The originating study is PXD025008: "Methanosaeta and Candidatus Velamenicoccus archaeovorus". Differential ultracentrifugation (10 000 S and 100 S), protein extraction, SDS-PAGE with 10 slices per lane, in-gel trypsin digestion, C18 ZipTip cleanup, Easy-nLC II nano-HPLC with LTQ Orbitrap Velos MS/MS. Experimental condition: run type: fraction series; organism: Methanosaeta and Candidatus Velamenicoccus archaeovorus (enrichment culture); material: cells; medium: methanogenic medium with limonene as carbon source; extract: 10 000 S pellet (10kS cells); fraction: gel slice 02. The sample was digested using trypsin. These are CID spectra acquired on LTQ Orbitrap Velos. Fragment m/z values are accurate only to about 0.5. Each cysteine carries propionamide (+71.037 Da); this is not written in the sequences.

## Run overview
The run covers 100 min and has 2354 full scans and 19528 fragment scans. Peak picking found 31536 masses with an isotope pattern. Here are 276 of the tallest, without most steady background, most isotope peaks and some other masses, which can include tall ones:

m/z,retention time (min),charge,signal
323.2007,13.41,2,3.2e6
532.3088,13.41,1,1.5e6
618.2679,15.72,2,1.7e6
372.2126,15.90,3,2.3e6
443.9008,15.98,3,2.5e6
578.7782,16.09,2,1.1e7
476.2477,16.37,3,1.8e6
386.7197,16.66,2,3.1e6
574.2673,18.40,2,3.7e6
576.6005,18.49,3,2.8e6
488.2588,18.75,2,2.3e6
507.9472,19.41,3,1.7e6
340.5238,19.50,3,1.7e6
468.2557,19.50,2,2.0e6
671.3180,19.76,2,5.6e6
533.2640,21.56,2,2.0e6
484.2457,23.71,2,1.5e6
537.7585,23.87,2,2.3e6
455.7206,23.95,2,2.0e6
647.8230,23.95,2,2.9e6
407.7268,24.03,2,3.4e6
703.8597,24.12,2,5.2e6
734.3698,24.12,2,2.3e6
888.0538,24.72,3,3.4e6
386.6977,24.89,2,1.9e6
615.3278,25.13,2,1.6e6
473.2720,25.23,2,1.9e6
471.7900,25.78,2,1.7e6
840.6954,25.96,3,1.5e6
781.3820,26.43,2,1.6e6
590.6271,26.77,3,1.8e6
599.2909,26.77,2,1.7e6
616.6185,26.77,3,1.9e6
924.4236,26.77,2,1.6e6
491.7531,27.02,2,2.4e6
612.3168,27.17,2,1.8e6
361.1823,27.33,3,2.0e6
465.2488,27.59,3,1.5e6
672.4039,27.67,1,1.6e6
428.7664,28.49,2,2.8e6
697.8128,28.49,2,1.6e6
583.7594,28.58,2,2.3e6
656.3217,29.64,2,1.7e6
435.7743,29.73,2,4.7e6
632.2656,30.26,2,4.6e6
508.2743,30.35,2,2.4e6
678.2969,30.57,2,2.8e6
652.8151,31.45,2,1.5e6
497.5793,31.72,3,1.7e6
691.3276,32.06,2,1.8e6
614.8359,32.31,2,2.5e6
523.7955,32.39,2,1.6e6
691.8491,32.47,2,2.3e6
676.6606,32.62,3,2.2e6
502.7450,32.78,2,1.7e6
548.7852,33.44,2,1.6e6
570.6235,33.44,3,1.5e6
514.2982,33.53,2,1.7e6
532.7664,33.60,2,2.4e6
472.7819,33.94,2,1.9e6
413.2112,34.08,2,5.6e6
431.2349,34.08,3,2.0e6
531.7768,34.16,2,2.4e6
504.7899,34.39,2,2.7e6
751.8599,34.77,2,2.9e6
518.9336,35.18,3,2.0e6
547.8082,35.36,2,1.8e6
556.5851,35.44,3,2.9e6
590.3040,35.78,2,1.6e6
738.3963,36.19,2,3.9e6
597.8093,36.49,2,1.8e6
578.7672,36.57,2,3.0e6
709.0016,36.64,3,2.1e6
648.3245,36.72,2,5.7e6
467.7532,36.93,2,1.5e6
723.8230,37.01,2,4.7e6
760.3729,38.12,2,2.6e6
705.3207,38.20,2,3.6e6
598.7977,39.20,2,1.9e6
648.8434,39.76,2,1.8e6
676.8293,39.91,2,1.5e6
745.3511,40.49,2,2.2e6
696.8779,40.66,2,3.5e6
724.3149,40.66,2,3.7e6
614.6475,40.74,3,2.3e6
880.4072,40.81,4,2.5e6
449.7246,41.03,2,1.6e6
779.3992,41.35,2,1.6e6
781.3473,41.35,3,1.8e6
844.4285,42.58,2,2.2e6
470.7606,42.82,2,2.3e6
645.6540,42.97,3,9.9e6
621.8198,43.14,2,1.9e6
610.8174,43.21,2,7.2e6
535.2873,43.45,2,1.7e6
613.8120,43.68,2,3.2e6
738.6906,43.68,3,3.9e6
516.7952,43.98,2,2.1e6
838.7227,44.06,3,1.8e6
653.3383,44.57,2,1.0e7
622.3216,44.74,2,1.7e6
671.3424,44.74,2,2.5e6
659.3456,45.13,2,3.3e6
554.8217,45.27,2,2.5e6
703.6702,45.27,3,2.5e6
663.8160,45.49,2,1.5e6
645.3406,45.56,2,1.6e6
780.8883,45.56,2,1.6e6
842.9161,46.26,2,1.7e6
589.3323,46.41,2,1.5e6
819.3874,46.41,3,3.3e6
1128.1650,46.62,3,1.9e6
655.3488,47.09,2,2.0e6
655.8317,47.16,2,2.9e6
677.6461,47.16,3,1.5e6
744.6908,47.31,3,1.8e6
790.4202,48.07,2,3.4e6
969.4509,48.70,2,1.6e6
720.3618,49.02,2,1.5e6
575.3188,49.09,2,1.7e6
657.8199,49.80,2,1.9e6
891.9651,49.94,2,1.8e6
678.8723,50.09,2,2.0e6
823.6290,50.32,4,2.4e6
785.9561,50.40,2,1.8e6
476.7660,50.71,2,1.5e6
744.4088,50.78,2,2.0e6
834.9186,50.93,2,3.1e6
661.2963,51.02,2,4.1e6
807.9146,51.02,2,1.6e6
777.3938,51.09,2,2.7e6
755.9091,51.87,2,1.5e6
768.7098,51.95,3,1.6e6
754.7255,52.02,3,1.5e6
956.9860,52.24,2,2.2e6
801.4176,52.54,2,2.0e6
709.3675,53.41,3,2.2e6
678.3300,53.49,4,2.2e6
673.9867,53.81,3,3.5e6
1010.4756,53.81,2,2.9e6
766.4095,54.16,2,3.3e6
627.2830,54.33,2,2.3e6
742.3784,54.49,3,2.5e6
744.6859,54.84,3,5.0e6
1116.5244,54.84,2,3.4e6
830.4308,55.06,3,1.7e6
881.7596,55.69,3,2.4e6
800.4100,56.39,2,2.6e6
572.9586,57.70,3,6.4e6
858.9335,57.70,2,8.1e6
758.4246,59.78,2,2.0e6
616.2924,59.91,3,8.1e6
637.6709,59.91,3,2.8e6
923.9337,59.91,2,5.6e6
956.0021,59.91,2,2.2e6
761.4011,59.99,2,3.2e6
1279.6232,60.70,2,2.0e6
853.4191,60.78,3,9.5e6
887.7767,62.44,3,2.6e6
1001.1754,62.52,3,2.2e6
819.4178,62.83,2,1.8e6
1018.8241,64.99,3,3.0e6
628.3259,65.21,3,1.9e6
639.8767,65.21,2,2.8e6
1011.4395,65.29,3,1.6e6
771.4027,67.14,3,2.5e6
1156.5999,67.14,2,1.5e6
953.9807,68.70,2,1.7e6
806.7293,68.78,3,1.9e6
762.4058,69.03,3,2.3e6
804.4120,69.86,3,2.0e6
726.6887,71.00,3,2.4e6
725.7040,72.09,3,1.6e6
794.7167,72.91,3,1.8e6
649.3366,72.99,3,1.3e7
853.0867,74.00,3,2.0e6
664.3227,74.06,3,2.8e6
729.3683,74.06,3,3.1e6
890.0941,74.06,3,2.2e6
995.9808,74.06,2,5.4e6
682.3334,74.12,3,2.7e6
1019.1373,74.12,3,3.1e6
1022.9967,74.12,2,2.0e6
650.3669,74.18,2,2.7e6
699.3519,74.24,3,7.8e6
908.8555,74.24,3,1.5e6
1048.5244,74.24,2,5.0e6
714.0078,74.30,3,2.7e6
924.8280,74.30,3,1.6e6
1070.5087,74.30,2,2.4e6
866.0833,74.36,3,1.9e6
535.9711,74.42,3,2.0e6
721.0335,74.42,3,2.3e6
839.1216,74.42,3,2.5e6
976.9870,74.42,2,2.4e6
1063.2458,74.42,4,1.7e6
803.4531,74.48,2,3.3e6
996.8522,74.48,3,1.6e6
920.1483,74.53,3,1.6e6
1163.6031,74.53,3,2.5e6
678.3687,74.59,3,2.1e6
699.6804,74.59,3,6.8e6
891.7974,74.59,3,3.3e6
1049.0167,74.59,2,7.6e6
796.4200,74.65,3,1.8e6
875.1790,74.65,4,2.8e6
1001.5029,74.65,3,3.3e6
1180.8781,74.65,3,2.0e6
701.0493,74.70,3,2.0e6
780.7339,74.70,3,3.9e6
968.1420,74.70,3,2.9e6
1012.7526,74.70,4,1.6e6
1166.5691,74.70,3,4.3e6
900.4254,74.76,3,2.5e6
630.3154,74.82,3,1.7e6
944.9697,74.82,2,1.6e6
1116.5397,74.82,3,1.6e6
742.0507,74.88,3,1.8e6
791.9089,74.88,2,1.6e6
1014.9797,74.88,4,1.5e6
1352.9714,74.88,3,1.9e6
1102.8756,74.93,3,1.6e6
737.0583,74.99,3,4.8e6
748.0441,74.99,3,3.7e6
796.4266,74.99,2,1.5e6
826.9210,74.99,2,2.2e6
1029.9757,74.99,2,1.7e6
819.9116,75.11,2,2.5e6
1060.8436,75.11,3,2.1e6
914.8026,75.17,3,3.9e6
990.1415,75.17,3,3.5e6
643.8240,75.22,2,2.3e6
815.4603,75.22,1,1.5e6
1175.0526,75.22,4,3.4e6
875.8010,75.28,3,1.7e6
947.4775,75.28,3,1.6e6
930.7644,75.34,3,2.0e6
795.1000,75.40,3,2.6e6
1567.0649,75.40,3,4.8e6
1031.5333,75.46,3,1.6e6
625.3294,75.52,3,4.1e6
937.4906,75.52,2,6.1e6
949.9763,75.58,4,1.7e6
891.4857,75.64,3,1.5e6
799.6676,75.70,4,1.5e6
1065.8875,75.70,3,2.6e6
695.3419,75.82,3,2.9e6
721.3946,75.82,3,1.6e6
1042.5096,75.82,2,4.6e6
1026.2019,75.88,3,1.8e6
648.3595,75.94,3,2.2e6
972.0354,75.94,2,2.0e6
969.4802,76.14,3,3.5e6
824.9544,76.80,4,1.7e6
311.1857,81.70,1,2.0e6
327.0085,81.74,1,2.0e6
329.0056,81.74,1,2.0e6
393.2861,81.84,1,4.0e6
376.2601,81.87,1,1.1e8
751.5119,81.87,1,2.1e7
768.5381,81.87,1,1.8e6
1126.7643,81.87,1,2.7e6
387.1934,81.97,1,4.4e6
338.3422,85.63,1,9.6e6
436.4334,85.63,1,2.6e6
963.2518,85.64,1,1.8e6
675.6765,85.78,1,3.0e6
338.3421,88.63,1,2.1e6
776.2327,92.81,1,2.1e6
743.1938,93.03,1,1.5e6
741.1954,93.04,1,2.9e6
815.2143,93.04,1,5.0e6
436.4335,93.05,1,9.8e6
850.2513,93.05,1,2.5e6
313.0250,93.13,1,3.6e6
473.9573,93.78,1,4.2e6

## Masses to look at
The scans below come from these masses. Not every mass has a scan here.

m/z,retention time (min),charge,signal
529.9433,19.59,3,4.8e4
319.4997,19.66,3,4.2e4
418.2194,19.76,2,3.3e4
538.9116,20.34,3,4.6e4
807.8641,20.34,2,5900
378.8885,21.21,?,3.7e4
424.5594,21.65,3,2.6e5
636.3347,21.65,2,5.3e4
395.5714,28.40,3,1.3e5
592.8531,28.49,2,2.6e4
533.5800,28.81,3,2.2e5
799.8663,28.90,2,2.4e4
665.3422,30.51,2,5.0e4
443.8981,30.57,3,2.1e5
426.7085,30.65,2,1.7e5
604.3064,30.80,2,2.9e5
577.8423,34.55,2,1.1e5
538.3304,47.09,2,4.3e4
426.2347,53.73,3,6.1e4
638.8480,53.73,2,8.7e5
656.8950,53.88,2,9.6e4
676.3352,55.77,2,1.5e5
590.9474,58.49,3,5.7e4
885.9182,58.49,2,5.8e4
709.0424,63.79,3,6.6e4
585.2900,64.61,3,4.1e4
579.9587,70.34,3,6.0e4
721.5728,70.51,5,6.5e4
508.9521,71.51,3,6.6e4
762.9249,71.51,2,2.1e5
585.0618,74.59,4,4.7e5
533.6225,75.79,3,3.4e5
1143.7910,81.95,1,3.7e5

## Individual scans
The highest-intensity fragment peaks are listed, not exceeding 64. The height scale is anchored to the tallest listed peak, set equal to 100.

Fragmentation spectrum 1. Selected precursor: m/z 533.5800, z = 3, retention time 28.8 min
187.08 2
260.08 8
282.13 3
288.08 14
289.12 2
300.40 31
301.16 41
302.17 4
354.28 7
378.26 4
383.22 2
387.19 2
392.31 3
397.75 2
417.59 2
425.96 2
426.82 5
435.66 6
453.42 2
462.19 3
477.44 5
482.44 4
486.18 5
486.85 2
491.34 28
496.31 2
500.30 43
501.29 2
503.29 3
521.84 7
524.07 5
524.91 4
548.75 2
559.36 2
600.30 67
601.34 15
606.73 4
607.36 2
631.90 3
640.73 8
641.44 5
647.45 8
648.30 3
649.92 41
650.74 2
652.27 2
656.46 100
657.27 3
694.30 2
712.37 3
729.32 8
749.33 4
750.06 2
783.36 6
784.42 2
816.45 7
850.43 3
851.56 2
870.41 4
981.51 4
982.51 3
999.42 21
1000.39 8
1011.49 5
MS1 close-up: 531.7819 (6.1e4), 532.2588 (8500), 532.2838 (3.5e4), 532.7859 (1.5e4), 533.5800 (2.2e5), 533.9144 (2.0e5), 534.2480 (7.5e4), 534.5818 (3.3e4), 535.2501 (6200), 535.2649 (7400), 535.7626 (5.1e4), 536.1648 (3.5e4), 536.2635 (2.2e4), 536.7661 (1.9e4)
Peak annotations: 301.16 y3 +PGK, 503.29 y5 +SD, 600.30 y6 +P, 729.32 y7 +E, 816.45 y8 +S, 606.73 y11²⁺ +HQM, 656.46 y12²⁺ +V, 749.33 y13²⁺ +W, 288.08 b2 +TW, 387.19 b3 +V, 652.27 b5 +HQ, 783.36 b6 +M, 392.31 b6²⁺, 870.41 b7 +S, 435.66 b7²⁺, 999.42 b8 +E, 500.30 b8²⁺, 649.92 b11²⁺ +PSD, 486.18 y5-NH3, 491.34 b8-H2O²⁺, 260.08 a2, 601.34 y6 13C, 784.42 b6 13C, 1000.39 b8 13C
Top candidate: TWVHQMSEPSDPGK
Certainty: 99%

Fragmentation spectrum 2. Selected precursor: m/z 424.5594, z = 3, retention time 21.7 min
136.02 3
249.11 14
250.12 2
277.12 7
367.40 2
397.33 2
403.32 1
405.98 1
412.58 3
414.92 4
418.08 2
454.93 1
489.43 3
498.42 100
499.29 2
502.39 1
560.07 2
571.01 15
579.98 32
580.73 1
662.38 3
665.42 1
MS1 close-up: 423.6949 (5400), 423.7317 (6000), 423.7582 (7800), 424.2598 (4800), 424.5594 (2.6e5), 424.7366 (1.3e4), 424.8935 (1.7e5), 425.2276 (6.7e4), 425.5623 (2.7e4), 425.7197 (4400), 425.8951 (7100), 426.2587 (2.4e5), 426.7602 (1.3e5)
Peak annotations: 665.42 y5, 498.42 y8²⁺ +SDK, 579.98 y9²⁺ +Y, 277.12 b2 +LY, 489.43 y8-H2O²⁺, 571.01 y9-H2O²⁺, 249.11 a2, 136.02 imm Y
Top candidate: LYSDKYVQQK
Certainty: 99%

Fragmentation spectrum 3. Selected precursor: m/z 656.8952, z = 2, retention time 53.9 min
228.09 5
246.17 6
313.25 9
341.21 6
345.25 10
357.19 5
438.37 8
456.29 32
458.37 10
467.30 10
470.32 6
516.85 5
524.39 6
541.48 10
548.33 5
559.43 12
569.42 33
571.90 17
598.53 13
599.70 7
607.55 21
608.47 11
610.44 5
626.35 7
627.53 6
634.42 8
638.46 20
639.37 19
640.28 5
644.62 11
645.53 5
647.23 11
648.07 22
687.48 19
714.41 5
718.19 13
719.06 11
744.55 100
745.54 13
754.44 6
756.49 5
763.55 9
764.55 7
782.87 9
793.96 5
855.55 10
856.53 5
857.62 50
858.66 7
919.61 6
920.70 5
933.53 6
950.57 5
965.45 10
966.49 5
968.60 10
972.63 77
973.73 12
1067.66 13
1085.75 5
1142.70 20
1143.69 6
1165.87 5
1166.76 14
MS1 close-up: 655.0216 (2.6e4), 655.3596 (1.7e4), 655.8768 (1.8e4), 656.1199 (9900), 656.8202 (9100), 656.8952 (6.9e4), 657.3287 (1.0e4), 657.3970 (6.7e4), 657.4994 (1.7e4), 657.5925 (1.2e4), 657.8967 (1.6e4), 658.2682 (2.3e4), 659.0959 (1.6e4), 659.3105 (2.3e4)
Peak annotations: 246.17 y2 +VK, 345.25 y3 +V, 458.37 y4 +L, 559.43 y5 +T, 687.48 y6 +Q, 744.55 y7 +G, 857.62 y8 +I, 972.63 y9 +D, 1085.75 y10 +L, 1142.70 y11 +G, 571.90 y11²⁺, 607.55 y12²⁺ +A, 228.09 b3 +VAG, 341.21 b4 +L, 456.29 b5 +D, 569.42 b6 +I, 626.35 b7 +G, 754.44 b8 +Q, 855.55 b9 +T, 968.60 b10 +L, 1067.66 b11 +V, 1166.76 b12 +V, 438.37 b5-H2O, 950.57 b10-H2O, 313.25 a4, 648.07 precursor-H2O²⁺, 745.54 y7 13C, 856.53 b9 13C, 858.66 y8 13C, 973.73 y9 13C, 1143.69 y11 13C
Top candidate: VAGLDIGQTLVVK
Certainty: 99%

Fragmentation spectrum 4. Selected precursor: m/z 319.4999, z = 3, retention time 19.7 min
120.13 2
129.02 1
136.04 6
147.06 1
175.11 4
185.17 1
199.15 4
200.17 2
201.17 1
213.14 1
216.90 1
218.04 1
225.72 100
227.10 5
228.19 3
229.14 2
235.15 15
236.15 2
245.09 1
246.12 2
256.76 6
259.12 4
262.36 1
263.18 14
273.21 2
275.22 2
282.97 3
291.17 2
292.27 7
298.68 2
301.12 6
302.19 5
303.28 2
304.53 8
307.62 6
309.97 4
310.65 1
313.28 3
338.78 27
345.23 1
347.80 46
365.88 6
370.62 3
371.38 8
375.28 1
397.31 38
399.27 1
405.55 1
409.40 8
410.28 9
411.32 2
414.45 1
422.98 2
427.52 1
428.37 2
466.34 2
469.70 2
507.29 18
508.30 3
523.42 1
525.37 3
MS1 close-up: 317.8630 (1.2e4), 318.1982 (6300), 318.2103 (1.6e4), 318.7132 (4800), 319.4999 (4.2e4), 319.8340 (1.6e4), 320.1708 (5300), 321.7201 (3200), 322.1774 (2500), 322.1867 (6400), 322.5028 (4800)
Peak annotations: 175.11 y1 +R, 225.72 y3²⁺ +FK, 347.80 y5²⁺ +ED, 397.31 y6²⁺ +V, 263.18 b2 +YV, 507.29 b4 +ED, 338.78 y5-H2O²⁺, 235.15 a2, 508.30 b4 13C
Top candidate: YVEDFKR
Certainty: 98%

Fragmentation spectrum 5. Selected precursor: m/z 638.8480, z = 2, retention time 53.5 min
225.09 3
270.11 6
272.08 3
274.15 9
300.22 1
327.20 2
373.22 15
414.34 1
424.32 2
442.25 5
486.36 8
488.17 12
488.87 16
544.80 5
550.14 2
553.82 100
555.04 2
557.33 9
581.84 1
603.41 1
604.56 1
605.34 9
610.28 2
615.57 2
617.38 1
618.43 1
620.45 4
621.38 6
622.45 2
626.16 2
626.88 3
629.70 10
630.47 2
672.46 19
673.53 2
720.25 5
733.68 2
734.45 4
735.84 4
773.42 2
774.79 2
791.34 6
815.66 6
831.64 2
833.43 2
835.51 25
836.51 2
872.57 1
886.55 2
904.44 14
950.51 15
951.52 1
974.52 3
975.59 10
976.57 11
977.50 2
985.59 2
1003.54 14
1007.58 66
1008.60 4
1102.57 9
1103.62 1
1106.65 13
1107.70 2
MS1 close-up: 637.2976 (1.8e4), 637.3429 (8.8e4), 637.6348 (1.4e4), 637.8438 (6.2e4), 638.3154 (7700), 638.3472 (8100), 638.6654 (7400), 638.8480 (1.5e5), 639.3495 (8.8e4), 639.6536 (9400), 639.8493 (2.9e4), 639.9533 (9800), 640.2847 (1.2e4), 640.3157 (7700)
Peak annotations: 274.15 y2 +VR, 373.22 y3 +V, 486.36 y4 +L, 557.33 y5 +A, 672.46 y6 +D, 835.51 y7 +Y, 950.51 y8 +D, 1007.58 y9 +G, 1106.65 y10 +V, 553.82 y10²⁺, 610.28 y11²⁺ +I, 270.11 b3 +GIV, 327.20 b4 +G, 442.25 b5 +D, 605.34 b6 +Y, 720.25 b7 +D, 791.34 b8 +A, 904.44 b9 +L, 1003.54 b10 +V, 1102.57 b11 +V, 544.80 y10-H2O²⁺, 886.55 b9-H2O, 629.70 precursor-H2O²⁺, 673.53 y6 13C, 836.51 y7 13C, 951.52 y8 13C, 1008.60 y9 13C, 1103.62 b11 13C, 1107.70 y10 13C
Top candidate: GIVGDYDALVVR
Certainty: 99%

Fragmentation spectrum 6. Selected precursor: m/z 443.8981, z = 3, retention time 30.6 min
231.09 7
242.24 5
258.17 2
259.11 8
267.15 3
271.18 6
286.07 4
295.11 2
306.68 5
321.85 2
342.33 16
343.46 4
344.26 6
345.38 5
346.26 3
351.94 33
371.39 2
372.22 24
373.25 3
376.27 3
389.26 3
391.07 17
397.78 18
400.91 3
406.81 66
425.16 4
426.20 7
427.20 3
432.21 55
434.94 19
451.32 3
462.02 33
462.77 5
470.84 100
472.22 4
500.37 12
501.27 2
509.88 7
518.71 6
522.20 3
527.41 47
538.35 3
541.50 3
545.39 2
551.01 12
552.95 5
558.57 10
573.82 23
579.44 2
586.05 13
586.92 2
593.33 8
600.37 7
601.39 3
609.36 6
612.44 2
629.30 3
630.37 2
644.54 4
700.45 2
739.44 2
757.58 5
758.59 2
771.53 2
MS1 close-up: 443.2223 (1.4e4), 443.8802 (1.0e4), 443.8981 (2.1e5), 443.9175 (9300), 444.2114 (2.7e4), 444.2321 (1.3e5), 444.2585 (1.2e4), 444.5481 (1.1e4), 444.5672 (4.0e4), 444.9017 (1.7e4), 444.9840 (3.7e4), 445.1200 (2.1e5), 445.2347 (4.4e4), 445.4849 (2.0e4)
Peak annotations: 612.44 y6, 342.33 y7²⁺ +A, 406.81 y8²⁺ +E, 470.84 y9²⁺ +Q, 527.41 y10²⁺ +L, 351.94 y10³⁺, 397.78 y8-H2O²⁺, 372.22 b3-H2O, 500.37 b4-H2O, 373.25 b3-H2O 13C
Top candidate: EFLQEAAGTHVK
Certainty: 99%

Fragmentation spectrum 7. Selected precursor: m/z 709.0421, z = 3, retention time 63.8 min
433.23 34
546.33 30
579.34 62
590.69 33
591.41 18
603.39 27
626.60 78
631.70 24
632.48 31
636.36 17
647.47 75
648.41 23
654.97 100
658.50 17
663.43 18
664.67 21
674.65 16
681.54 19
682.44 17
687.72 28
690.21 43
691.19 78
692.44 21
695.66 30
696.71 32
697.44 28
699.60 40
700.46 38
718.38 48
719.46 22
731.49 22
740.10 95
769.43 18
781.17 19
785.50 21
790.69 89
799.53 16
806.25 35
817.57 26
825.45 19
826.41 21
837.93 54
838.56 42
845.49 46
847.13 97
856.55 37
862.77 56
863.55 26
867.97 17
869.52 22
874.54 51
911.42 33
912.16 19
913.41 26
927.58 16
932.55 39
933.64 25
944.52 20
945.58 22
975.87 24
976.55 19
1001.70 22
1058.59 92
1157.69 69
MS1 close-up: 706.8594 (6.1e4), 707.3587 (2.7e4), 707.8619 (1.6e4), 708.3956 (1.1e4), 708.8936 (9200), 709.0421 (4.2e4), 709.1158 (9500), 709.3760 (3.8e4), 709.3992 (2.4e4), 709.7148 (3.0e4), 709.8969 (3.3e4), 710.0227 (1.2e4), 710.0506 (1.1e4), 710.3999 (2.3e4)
Peak annotations: 433.23 y3 +EER, 546.33 y4 +L, 647.47 y5 +T, 718.38 y6 +A, 817.57 y7 +V, 874.54 y8 +G, 945.58 y9 +A, 1058.59 y10 +L, 913.41 y17²⁺, 590.69 b11²⁺, 626.60 b12²⁺ +A, 654.97 b13²⁺ +G, 740.10 b15²⁺ +VA, 790.69 b16²⁺ +T, 847.13 b17²⁺ +L, 911.42 b18²⁺ +E, 636.36 b6-H2O, 648.41 y5 13C, 719.46 y6 13C
Top candidate: DIAPEQGKDILAGVATLEER
Certainty: 99%

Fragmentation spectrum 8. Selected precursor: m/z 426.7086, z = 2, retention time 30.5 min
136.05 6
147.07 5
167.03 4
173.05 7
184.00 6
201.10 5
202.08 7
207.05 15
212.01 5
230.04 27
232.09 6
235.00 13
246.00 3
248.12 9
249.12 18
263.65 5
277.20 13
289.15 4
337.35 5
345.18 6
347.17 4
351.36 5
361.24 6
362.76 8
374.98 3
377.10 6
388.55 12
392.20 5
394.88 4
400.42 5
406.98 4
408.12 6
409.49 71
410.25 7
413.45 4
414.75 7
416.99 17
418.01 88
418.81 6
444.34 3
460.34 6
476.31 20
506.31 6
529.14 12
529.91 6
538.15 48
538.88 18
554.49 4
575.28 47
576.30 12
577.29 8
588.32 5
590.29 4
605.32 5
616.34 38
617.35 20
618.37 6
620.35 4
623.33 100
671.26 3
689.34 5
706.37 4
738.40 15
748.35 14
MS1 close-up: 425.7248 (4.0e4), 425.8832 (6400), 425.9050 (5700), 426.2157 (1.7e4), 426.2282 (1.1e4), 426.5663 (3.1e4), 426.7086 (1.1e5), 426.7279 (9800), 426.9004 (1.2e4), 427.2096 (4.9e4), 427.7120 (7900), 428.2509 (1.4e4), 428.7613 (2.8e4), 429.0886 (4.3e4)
Peak annotations: 147.07 y1 +K, 248.12 y2 +T, 361.24 y3 +L, 476.31 y4 +D, 623.33 y5 +F, 738.40 y6 +D, 230.04 b2 +ND, 377.10 b3 +F, 706.37 b6 +DLT, 212.01 b2-H2O, 588.32 b5-NH3, 689.34 b6-NH3, 202.08 a2, 418.01 precursor-H2O²⁺
Top candidate: NDFDLTK
Certainty: 99%

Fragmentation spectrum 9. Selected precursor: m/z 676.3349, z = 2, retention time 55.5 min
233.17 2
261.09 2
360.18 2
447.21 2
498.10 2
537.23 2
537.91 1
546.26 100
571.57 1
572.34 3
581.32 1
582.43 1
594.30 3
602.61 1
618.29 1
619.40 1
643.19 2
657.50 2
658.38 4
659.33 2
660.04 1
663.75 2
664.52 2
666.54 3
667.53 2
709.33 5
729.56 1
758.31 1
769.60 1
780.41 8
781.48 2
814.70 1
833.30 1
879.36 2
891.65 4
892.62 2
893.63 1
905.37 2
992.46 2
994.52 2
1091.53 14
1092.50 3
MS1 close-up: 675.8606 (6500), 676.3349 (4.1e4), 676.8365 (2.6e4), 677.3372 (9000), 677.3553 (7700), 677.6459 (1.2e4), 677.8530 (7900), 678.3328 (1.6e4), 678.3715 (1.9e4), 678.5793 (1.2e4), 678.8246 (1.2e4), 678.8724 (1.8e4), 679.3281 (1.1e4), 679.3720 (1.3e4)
Peak annotations: 360.18 y3 +GQR, 447.21 y4 +S, 594.30 y5 +F, 709.33 y6 +D, 780.41 y7 +A, 879.36 y8 +V, 1091.53 y10 +PD, 546.26 y10²⁺, 572.34 b5, 643.19 b6 +A, 992.46 b9 +DFS, 537.23 y10-H2O²⁺, 781.48 y7 13C, 1092.50 y10 13C
Top candidate: FLPDVADFSGQR
Certainty: 99%

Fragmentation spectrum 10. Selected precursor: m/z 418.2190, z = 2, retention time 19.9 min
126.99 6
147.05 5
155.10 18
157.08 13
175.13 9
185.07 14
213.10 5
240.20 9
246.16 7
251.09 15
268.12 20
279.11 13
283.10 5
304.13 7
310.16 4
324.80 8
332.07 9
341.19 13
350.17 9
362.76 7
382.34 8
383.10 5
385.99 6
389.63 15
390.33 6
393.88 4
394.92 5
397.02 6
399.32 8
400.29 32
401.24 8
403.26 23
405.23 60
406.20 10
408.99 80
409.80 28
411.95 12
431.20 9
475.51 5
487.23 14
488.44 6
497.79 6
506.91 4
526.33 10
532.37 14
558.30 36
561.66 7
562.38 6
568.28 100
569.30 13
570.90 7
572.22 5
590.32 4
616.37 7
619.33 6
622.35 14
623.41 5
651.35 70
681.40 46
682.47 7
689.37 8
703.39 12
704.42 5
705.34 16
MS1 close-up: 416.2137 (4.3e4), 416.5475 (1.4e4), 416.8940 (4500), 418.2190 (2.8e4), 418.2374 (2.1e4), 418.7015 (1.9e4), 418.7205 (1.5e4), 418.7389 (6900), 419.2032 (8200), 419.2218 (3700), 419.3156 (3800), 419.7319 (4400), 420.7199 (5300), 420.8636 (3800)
Peak annotations: 175.13 y1 +R, 304.13 y2 +E, 405.23 y3 +T, 568.28 y4 +Y, 681.40 y5 +L, 341.19 y5²⁺, 155.10 b2 +GP, 268.12 b3 +L, 431.20 b4 +Y, 532.37 b5 +T, 157.08 y1-H2O, 240.20 a3, 403.26 a4, 408.99 precursor-H2O²⁺, 406.20 y3 13C, 569.30 y4 13C, 682.47 y5 13C
Top candidate: GPLYTER
Certainty: 99%

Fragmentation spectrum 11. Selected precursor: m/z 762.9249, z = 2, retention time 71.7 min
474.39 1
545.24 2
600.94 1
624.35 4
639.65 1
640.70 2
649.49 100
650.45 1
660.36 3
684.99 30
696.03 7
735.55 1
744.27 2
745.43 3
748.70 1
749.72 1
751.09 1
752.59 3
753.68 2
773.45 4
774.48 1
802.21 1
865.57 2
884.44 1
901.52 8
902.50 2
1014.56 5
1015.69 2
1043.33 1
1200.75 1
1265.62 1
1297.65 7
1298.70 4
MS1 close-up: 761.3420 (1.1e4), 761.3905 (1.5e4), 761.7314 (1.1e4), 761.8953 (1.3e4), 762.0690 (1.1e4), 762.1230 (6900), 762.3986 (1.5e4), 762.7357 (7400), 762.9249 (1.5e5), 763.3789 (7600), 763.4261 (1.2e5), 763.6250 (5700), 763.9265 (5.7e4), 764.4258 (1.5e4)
Peak annotations: 660.36 y6, 773.45 y7 +L, 901.52 y8 +Q, 1014.56 y9 +L, 1297.65 y11 +PW, 649.49 y11²⁺, 684.99 y12²⁺ +A, 624.35 b6, 752.59 b7 +Q, 865.57 b8 +L, 1265.62 b12, 774.48 y7 13C, 902.50 y8 13C, 1015.69 y9 13C, 1298.70 y11 13C
Top candidate: GVAPWLQLDADVLK
Certainty: 99%

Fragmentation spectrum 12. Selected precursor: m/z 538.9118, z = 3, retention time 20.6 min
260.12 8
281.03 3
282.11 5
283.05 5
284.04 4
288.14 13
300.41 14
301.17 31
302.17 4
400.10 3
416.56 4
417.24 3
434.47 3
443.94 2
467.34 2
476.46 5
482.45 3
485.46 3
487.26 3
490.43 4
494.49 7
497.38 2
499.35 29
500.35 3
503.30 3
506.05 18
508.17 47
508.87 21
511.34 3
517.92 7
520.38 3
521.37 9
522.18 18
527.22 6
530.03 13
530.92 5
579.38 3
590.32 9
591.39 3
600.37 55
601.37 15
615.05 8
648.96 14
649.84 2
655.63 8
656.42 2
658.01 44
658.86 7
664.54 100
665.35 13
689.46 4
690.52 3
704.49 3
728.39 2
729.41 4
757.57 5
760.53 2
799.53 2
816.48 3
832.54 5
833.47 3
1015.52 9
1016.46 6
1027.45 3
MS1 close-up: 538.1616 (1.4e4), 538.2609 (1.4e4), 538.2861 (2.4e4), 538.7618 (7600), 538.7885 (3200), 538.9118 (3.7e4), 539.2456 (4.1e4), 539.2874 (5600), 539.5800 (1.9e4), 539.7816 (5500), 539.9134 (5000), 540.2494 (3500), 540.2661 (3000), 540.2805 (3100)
Against scan 1, this peptide measures about 16.00 Da heavier. Recurring here: scan 1's b2, y3, y5, y6, y7 and y8. Shifted by that mass, divided by the ion's charge: scan 1's b6 to 799.53, b8 to 1015.52, b8²⁺ to 508.17, b11²⁺ to 658.01, y12²⁺ to 664.54.
Peak annotations: 301.17 y3 +PGK, 503.30 y5 +SD, 600.37 y6 +P, 729.41 y7 +E, 816.48 y8 +S, 482.45 y9²⁺ +M(ox), 664.54 y12²⁺ +VHQ, 757.57 y13²⁺ +W, 288.14 b2 +TW, 799.53 b6, 1015.52 b8 +SE, 508.17 b8²⁺, 658.01 b11²⁺ +PSD, 648.96 b11-H2O²⁺, 260.12 a2, 499.35 b8-H2O²⁺ or y13-H2O³⁺, 655.63 y12-H2O²⁺ or y12-NH3²⁺, 601.37 y6 13C, 1016.46 b8 13C
Top candidate: TWVHQM(ox)SEPSDPGK
Certainty: 99%

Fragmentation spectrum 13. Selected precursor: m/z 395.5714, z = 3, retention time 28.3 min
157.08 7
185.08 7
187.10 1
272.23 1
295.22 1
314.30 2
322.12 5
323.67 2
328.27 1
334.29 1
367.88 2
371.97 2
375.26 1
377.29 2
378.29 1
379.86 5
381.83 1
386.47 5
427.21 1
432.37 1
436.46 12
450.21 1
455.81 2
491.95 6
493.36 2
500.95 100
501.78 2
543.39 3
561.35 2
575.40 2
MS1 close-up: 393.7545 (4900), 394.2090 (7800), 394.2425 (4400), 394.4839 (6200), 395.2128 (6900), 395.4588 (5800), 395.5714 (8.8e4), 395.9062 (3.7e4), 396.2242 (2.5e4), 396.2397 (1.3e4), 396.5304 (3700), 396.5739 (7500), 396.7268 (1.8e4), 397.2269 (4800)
Peak annotations: 543.39 y5, 379.86 y7²⁺ +SK, 436.46 y8²⁺ +L, 500.95 y9²⁺ +E, 185.08 b2 +AI, 491.95 y9-H2O²⁺
Top candidate: AIELSKPGTLR
Certainty: 90%

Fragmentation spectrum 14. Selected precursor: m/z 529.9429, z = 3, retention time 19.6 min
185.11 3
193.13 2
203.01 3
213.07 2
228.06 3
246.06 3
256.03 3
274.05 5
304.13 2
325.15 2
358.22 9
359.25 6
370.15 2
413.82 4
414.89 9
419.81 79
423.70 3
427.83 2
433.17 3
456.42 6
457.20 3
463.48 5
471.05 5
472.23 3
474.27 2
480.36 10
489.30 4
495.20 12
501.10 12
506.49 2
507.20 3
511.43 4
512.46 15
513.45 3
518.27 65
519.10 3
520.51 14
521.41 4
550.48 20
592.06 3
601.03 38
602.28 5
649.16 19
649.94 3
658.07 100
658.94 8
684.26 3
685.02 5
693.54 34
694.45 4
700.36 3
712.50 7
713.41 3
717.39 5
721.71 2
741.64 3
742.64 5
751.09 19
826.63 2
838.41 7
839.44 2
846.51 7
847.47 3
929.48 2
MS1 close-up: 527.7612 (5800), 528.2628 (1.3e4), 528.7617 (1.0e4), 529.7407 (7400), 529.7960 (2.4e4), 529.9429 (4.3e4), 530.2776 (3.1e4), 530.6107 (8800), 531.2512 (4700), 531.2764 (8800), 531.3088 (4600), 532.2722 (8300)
Peak annotations: 456.42 y4, 712.50 y6 +QK, 826.63 y7 +N, 413.82 y7²⁺, 463.48 y8²⁺ +V, 550.48 y9²⁺ +C, 601.03 y10²⁺ +T, 658.07 y11²⁺ +N, 693.54 y12²⁺ +A, 751.09 y13²⁺ +N(deam), 501.10 y13³⁺, 203.01 b2 +SN(deam), 274.05 b3 +A, 489.30 b5 +NT, 649.16 y11-H2O²⁺, 495.20 y13-H2O³⁺, 185.11 b2-H2O, 713.41 y6 13C
Top candidate: SN(deam)ANTCVNQKPIVK
Certainty: 95%

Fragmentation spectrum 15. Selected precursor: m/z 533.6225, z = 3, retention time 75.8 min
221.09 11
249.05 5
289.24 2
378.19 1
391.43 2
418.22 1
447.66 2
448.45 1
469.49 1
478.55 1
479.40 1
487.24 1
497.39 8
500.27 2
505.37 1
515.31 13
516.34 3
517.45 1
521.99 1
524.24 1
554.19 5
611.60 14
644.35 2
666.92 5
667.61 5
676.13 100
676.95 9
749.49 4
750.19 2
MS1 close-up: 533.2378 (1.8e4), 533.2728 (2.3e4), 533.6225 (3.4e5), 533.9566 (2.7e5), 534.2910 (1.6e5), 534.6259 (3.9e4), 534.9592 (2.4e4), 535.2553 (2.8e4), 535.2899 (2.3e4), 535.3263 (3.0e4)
Peak annotations: 497.39 y8²⁺, 554.19 y9²⁺ +I, 611.60 y10²⁺ +D, 676.13 y11²⁺ +E, 749.49 y12²⁺ +F, 500.27 y12³⁺, 249.05 b2 +TF, 666.92 y11-H2O²⁺, 221.09 a2
Top candidate: TFEDIVLHLLENR
Certainty: 99%

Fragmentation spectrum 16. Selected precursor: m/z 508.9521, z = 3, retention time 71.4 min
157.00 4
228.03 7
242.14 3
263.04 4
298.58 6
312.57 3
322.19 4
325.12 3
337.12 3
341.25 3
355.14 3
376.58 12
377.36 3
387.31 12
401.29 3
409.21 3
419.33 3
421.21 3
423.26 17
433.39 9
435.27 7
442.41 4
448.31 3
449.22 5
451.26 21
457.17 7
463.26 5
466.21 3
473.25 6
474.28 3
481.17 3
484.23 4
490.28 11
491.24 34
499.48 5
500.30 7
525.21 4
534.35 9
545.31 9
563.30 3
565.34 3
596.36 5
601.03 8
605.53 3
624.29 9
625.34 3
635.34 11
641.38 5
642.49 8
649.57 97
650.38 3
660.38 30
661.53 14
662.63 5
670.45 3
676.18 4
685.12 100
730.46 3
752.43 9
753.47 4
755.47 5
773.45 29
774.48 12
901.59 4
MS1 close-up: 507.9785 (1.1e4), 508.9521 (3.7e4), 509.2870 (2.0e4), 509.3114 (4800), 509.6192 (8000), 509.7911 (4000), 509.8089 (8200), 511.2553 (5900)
The same neutral mass as scan 11, in a different charge state and at about the same time. The peaks in common include scan 11's b7, y6, y7, y8, y11²⁺ and y12²⁺.
Peak annotations: 545.31 y5, 660.38 y6 +D, 773.45 y7 +L, 387.31 y7²⁺, 901.59 y8 +Q, 451.26 y8²⁺, 601.03 y10²⁺ +WL, 649.57 y11²⁺ +P, 685.12 y12²⁺ +A, 157.00 b2 +GV, 325.12 b4 +AP, 752.43 b7 +WLQ, 376.58 b7²⁺, 433.39 b8²⁺ +L, 491.24 b9²⁺ +D, 242.14 y2-H2O, 341.25 y3-H2O, 755.47 y7-H2O, 624.29 b6 or b12-H2O²⁺, 661.53 y6 13C, 753.47 b7 13C, 774.48 y7 13C
Top candidate: GVAPWLQLDADVLK
Certainty: 99%

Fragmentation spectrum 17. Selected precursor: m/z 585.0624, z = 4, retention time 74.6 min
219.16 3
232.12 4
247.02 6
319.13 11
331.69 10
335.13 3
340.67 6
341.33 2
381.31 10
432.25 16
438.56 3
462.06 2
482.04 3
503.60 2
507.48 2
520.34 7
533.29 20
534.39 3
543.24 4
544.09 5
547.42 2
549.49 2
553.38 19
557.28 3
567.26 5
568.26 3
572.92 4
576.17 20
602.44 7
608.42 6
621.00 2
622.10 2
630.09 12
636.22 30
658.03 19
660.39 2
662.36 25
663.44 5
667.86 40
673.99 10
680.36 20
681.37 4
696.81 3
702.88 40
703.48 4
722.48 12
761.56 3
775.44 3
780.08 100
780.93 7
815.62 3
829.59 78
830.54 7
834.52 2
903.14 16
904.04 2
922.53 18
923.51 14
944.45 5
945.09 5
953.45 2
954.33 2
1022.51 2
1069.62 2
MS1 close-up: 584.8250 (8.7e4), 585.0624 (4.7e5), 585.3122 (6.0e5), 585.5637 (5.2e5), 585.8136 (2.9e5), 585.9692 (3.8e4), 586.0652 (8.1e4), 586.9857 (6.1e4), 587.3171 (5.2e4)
Peak annotations: 232.12 y2 +GR, 319.13 y3 +S, 432.25 y4 +I, 533.29 y5 +T, 680.36 y6 +F, 608.42 b10²⁺, 658.03 b11²⁺ +V, 722.48 b12²⁺ +E, 780.08 b13²⁺ +D, 829.59 b14²⁺ +V, 903.14 b15²⁺ +F, 953.45 b16²⁺ +T, 636.22 b16³⁺, 673.99 b17³⁺ +I, 702.88 b18³⁺ +S, 662.36 y6-H2O, 381.31 b3-H2O, 534.39 y5 13C, 663.44 y6-H2O 13C, 681.37 y6 13C
Top candidate: RELEKPFLMAVEDVFTISGR
Certainty: 99%

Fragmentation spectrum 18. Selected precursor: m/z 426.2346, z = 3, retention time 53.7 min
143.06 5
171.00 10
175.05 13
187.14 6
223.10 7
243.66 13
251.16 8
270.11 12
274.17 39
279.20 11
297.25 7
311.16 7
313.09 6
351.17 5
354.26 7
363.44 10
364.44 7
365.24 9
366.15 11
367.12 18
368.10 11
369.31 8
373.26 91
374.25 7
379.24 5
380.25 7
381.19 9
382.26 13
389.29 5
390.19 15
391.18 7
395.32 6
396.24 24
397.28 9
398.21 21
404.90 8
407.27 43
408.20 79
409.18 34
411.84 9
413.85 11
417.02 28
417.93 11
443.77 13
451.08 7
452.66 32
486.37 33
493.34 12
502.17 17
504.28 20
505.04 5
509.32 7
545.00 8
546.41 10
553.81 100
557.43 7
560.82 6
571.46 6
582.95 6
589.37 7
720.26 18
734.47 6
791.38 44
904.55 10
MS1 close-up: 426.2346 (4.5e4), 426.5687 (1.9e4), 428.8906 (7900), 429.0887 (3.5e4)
The same neutral mass as scan 5, in a different charge state and at about the same time. The peaks in common include scan 5's b7, b8, b9, y2, y3, y4, y5 and y10²⁺.
Peak annotations: 175.05 y1 +R, 274.17 y2 +V, 373.26 y3 +V, 187.14 y3²⁺, 486.37 y4 +L, 243.66 y4²⁺, 557.43 y5 +A, 279.20 y5²⁺, 504.28 y9²⁺, 553.81 y10²⁺ +V, 171.00 b2 +GI, 270.11 b3 +V, 720.26 b7, 791.38 b8 +A, 396.24 b8²⁺, 904.55 b9 +L, 452.66 b9²⁺, 502.17 b10²⁺ +V, 443.77 b9-H2O²⁺, 493.34 b10-H2O²⁺, 143.06 a2, 374.25 y3 13C
Top candidate: GIVGDYDALVVR
Certainty: 99%

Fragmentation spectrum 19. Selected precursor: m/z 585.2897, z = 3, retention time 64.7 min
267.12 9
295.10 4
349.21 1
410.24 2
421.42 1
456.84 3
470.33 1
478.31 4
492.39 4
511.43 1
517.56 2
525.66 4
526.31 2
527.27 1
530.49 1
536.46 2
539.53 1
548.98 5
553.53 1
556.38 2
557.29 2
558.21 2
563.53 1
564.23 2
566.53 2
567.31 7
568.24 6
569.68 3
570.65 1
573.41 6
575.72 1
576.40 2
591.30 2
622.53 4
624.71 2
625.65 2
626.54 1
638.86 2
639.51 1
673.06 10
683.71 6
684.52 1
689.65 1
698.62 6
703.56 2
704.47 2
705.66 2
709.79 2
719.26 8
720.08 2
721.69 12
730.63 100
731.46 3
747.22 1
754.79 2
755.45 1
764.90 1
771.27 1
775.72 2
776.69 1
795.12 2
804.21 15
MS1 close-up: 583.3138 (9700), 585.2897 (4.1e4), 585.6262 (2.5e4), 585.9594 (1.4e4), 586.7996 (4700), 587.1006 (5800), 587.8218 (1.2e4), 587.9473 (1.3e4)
Peak annotations: 478.31 y4, 591.30 y5 +L, 456.84 y8²⁺ +AHL, 492.39 y9²⁺ +A, 548.98 y10²⁺ +I, 622.53 y11²⁺ +M(ox), 673.06 y12²⁺ +T, 730.63 y13²⁺ +D, 804.21 y14²⁺ +F, 295.10 b2 +FF, 410.24 b3 +D, 638.86 b11²⁺, 721.69 y13-H2O²⁺, 267.12 a2
Top candidate: FFDTM(ox)IAAHLLESSR
Certainty: 99%

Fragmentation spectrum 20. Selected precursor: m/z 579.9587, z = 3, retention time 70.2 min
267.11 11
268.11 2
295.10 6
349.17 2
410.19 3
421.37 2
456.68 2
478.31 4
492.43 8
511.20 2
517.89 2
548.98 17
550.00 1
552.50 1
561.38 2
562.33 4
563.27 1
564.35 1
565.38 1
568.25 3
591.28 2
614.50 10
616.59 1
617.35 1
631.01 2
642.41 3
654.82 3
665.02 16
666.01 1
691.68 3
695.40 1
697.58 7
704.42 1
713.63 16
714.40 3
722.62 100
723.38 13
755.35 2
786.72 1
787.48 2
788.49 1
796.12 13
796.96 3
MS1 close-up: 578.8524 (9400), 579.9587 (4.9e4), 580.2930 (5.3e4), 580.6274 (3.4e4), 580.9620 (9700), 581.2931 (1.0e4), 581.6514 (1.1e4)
Compared with scan 19, the neutral mass is about 15.99 Da lighter. Shared peaks include that scan's b2, b3, y4, y9²⁺ and y10²⁺. Moved by the same mass, divided by the ion's charge: scan 19's b11²⁺ to 631.01, y11²⁺ to 614.50, y12²⁺ to 665.02, y13²⁺ to 722.62, y14²⁺ to 796.12.
Peak annotations: 478.31 y4, 492.43 y9²⁺, 548.98 y10²⁺ +I, 614.50 y11²⁺ +M, 665.02 y12²⁺ +T, 722.62 y13²⁺ +D, 796.12 y14²⁺ +F, 295.10 b2 +FF, 410.19 b3 +D, 511.20 b4 +T, 642.41 b5 +M, 517.89 b9²⁺, 631.01 b11²⁺ +LL, 713.63 y13-H2O²⁺, 267.11 a2
Top candidate: FFDTMIAAHLLESSR
Certainty: 99%

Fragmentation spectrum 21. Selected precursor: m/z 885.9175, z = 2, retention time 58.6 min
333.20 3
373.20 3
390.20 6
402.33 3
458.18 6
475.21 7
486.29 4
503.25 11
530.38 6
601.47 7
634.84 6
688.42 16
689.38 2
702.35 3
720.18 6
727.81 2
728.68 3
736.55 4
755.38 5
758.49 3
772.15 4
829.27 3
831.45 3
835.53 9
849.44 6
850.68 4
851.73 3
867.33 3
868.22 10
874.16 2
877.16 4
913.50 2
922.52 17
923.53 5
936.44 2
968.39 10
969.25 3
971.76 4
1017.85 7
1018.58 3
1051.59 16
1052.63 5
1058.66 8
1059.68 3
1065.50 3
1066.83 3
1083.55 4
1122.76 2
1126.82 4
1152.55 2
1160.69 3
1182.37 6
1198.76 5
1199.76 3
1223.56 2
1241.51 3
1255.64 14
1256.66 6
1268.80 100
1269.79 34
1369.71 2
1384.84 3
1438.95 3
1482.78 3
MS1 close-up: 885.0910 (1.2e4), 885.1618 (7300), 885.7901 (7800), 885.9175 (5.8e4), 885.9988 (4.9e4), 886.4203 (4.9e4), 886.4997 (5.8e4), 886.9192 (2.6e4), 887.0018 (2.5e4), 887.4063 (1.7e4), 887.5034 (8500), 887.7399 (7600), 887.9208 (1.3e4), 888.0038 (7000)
Peak annotations: 402.33 y3 +INR, 530.38 y4 +Q, 601.47 y5 +A, 688.42 y6 +S, 835.53 y7 +F, 922.52 y8 +S, 1051.59 y9 +E, 1198.76 y10 +F, 1255.64 y11 +G, 1384.84 y12 +E, 736.55 y13²⁺ +S, 849.44 b8, 936.44 b9 +S, 1083.55 b10 +F, 1241.51 b12 +SA, 1369.71 b13 +Q, 1482.78 b14 +I, 702.35 b7-H2O, 831.45 b8-H2O, 1065.50 b10-H2O, 1152.55 b11-H2O, 1223.56 b12-H2O, 689.38 y6 13C, 923.53 y8 13C, 1052.63 y9 13C, 1199.76 y10 13C, 1256.66 y11 13C
Top candidate: LDASEGFESFSAQINR
Certainty: 99%

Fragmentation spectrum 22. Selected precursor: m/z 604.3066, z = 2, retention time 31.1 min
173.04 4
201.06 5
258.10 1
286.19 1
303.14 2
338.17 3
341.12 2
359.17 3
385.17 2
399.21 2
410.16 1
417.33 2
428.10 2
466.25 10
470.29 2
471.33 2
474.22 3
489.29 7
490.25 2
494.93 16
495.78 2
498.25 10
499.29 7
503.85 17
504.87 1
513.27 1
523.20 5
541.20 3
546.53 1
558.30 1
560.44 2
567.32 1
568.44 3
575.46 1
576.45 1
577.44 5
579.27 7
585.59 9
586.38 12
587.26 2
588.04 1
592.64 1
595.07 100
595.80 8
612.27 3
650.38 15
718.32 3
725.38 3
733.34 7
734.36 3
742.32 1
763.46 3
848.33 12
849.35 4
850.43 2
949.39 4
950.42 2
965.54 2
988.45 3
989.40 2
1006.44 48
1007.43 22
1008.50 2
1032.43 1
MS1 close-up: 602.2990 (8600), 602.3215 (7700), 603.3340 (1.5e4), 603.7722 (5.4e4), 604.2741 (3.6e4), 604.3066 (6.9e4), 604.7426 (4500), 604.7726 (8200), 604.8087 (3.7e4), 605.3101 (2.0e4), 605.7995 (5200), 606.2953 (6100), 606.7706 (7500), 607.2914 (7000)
Peak annotations: 338.17 y2 +YR, 466.25 y3 +Q, 579.27 y4 +I, 650.38 y5 +A, 763.46 y6 +I, 428.10 b4-NH3, 541.20 b5-NH3, 612.27 b6-NH3, 725.38 b7-NH3, 595.07 precursor-H2O²⁺
Top candidate: QNDSIAIQYR
Certainty: 99%

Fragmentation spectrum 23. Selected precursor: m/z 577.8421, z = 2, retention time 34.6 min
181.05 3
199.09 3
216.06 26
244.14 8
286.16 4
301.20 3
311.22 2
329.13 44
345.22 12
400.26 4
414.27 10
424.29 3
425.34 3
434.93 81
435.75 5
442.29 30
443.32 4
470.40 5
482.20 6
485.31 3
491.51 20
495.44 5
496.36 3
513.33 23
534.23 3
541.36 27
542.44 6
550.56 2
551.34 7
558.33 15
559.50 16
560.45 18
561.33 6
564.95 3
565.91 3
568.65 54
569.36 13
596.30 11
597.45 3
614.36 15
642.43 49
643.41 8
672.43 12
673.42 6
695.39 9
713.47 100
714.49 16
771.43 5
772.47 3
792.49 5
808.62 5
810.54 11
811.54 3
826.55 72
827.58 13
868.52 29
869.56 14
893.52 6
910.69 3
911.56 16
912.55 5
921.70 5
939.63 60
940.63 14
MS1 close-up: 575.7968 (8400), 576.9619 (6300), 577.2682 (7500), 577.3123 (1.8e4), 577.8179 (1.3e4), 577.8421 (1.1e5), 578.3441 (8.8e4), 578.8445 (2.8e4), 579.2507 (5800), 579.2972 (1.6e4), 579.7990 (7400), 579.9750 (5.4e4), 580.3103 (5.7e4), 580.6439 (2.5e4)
Peak annotations: 244.14 y2 +PK, 345.22 y3 +T, 541.36 y5 +PV, 642.43 y6 +T, 713.47 y7 +A, 826.55 y8 +I, 939.63 y9 +L, 470.40 y9²⁺, 216.06 b2 +SQ, 329.13 b3 +L, 442.29 b4 +I, 513.33 b5 +A, 614.36 b6 +T, 810.54 b8 +PV, 911.56 b9 +T, 695.39 y7-H2O, 921.70 y9-H2O, 199.09 b2-NH3, 311.22 b3-H2O, 424.29 b4-H2O, 425.34 b4-NH3, 596.30 b6-H2O, 792.49 b8-H2O, 893.52 b9-H2O, 301.20 a3, 414.27 a4, 485.31 a5, 568.65 precursor-H2O²⁺, 443.32 b4 13C, 542.44 y5 13C, 643.41 y6 13C, 714.49 y7 13C, 811.54 b8 13C, 827.58 y8 13C, 912.55 b9 13C, 940.63 y9 13C
Top candidate: SQLIATPVTPK
Certainty: 99%

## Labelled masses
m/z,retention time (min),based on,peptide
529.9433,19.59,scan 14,SN(deam)ANTCVNQKPIVK
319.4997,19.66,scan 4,YVEDFKR
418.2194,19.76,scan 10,GPLYTER
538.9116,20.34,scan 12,TWVHQM(ox)SEPSDPGK
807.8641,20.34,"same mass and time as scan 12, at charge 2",TWVHQM(ox)SEPSDPGK
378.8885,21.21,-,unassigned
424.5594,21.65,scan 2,LYSDKYVQQK
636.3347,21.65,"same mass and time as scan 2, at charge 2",LYSDKYVQQK
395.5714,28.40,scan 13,AIELSKPGTLR
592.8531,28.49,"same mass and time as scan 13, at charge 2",AIELSKPGTLR
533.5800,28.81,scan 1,TWVHQMSEPSDPGK
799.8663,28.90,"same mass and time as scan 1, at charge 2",TWVHQMSEPSDPGK
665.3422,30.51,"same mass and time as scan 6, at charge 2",EFLQEAAGTHVK
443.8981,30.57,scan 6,EFLQEAAGTHVK
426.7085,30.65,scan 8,NDFDLTK
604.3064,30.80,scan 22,QNDSIAIQYR
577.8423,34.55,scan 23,SQLIATPVTPK
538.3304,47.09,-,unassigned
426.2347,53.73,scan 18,GIVGDYDALVVR
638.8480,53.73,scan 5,GIVGDYDALVVR
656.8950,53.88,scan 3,VAGLDIGQTLVVK
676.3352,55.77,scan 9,FLPDVADFSGQR
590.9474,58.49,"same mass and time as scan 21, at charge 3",LDASEGFESFSAQINR
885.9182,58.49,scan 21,LDASEGFESFSAQINR
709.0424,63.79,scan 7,DIAPEQGKDILAGVATLEER
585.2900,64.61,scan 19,FFDTM(ox)IAAHLLESSR
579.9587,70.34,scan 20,FFDTMIAAHLLESSR
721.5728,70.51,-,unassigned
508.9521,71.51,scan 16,GVAPWLQLDADVLK
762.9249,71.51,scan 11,GVAPWLQLDADVLK
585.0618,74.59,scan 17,RELEKPFLMAVEDVFTISGR
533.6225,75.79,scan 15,TFEDIVLHLLENR
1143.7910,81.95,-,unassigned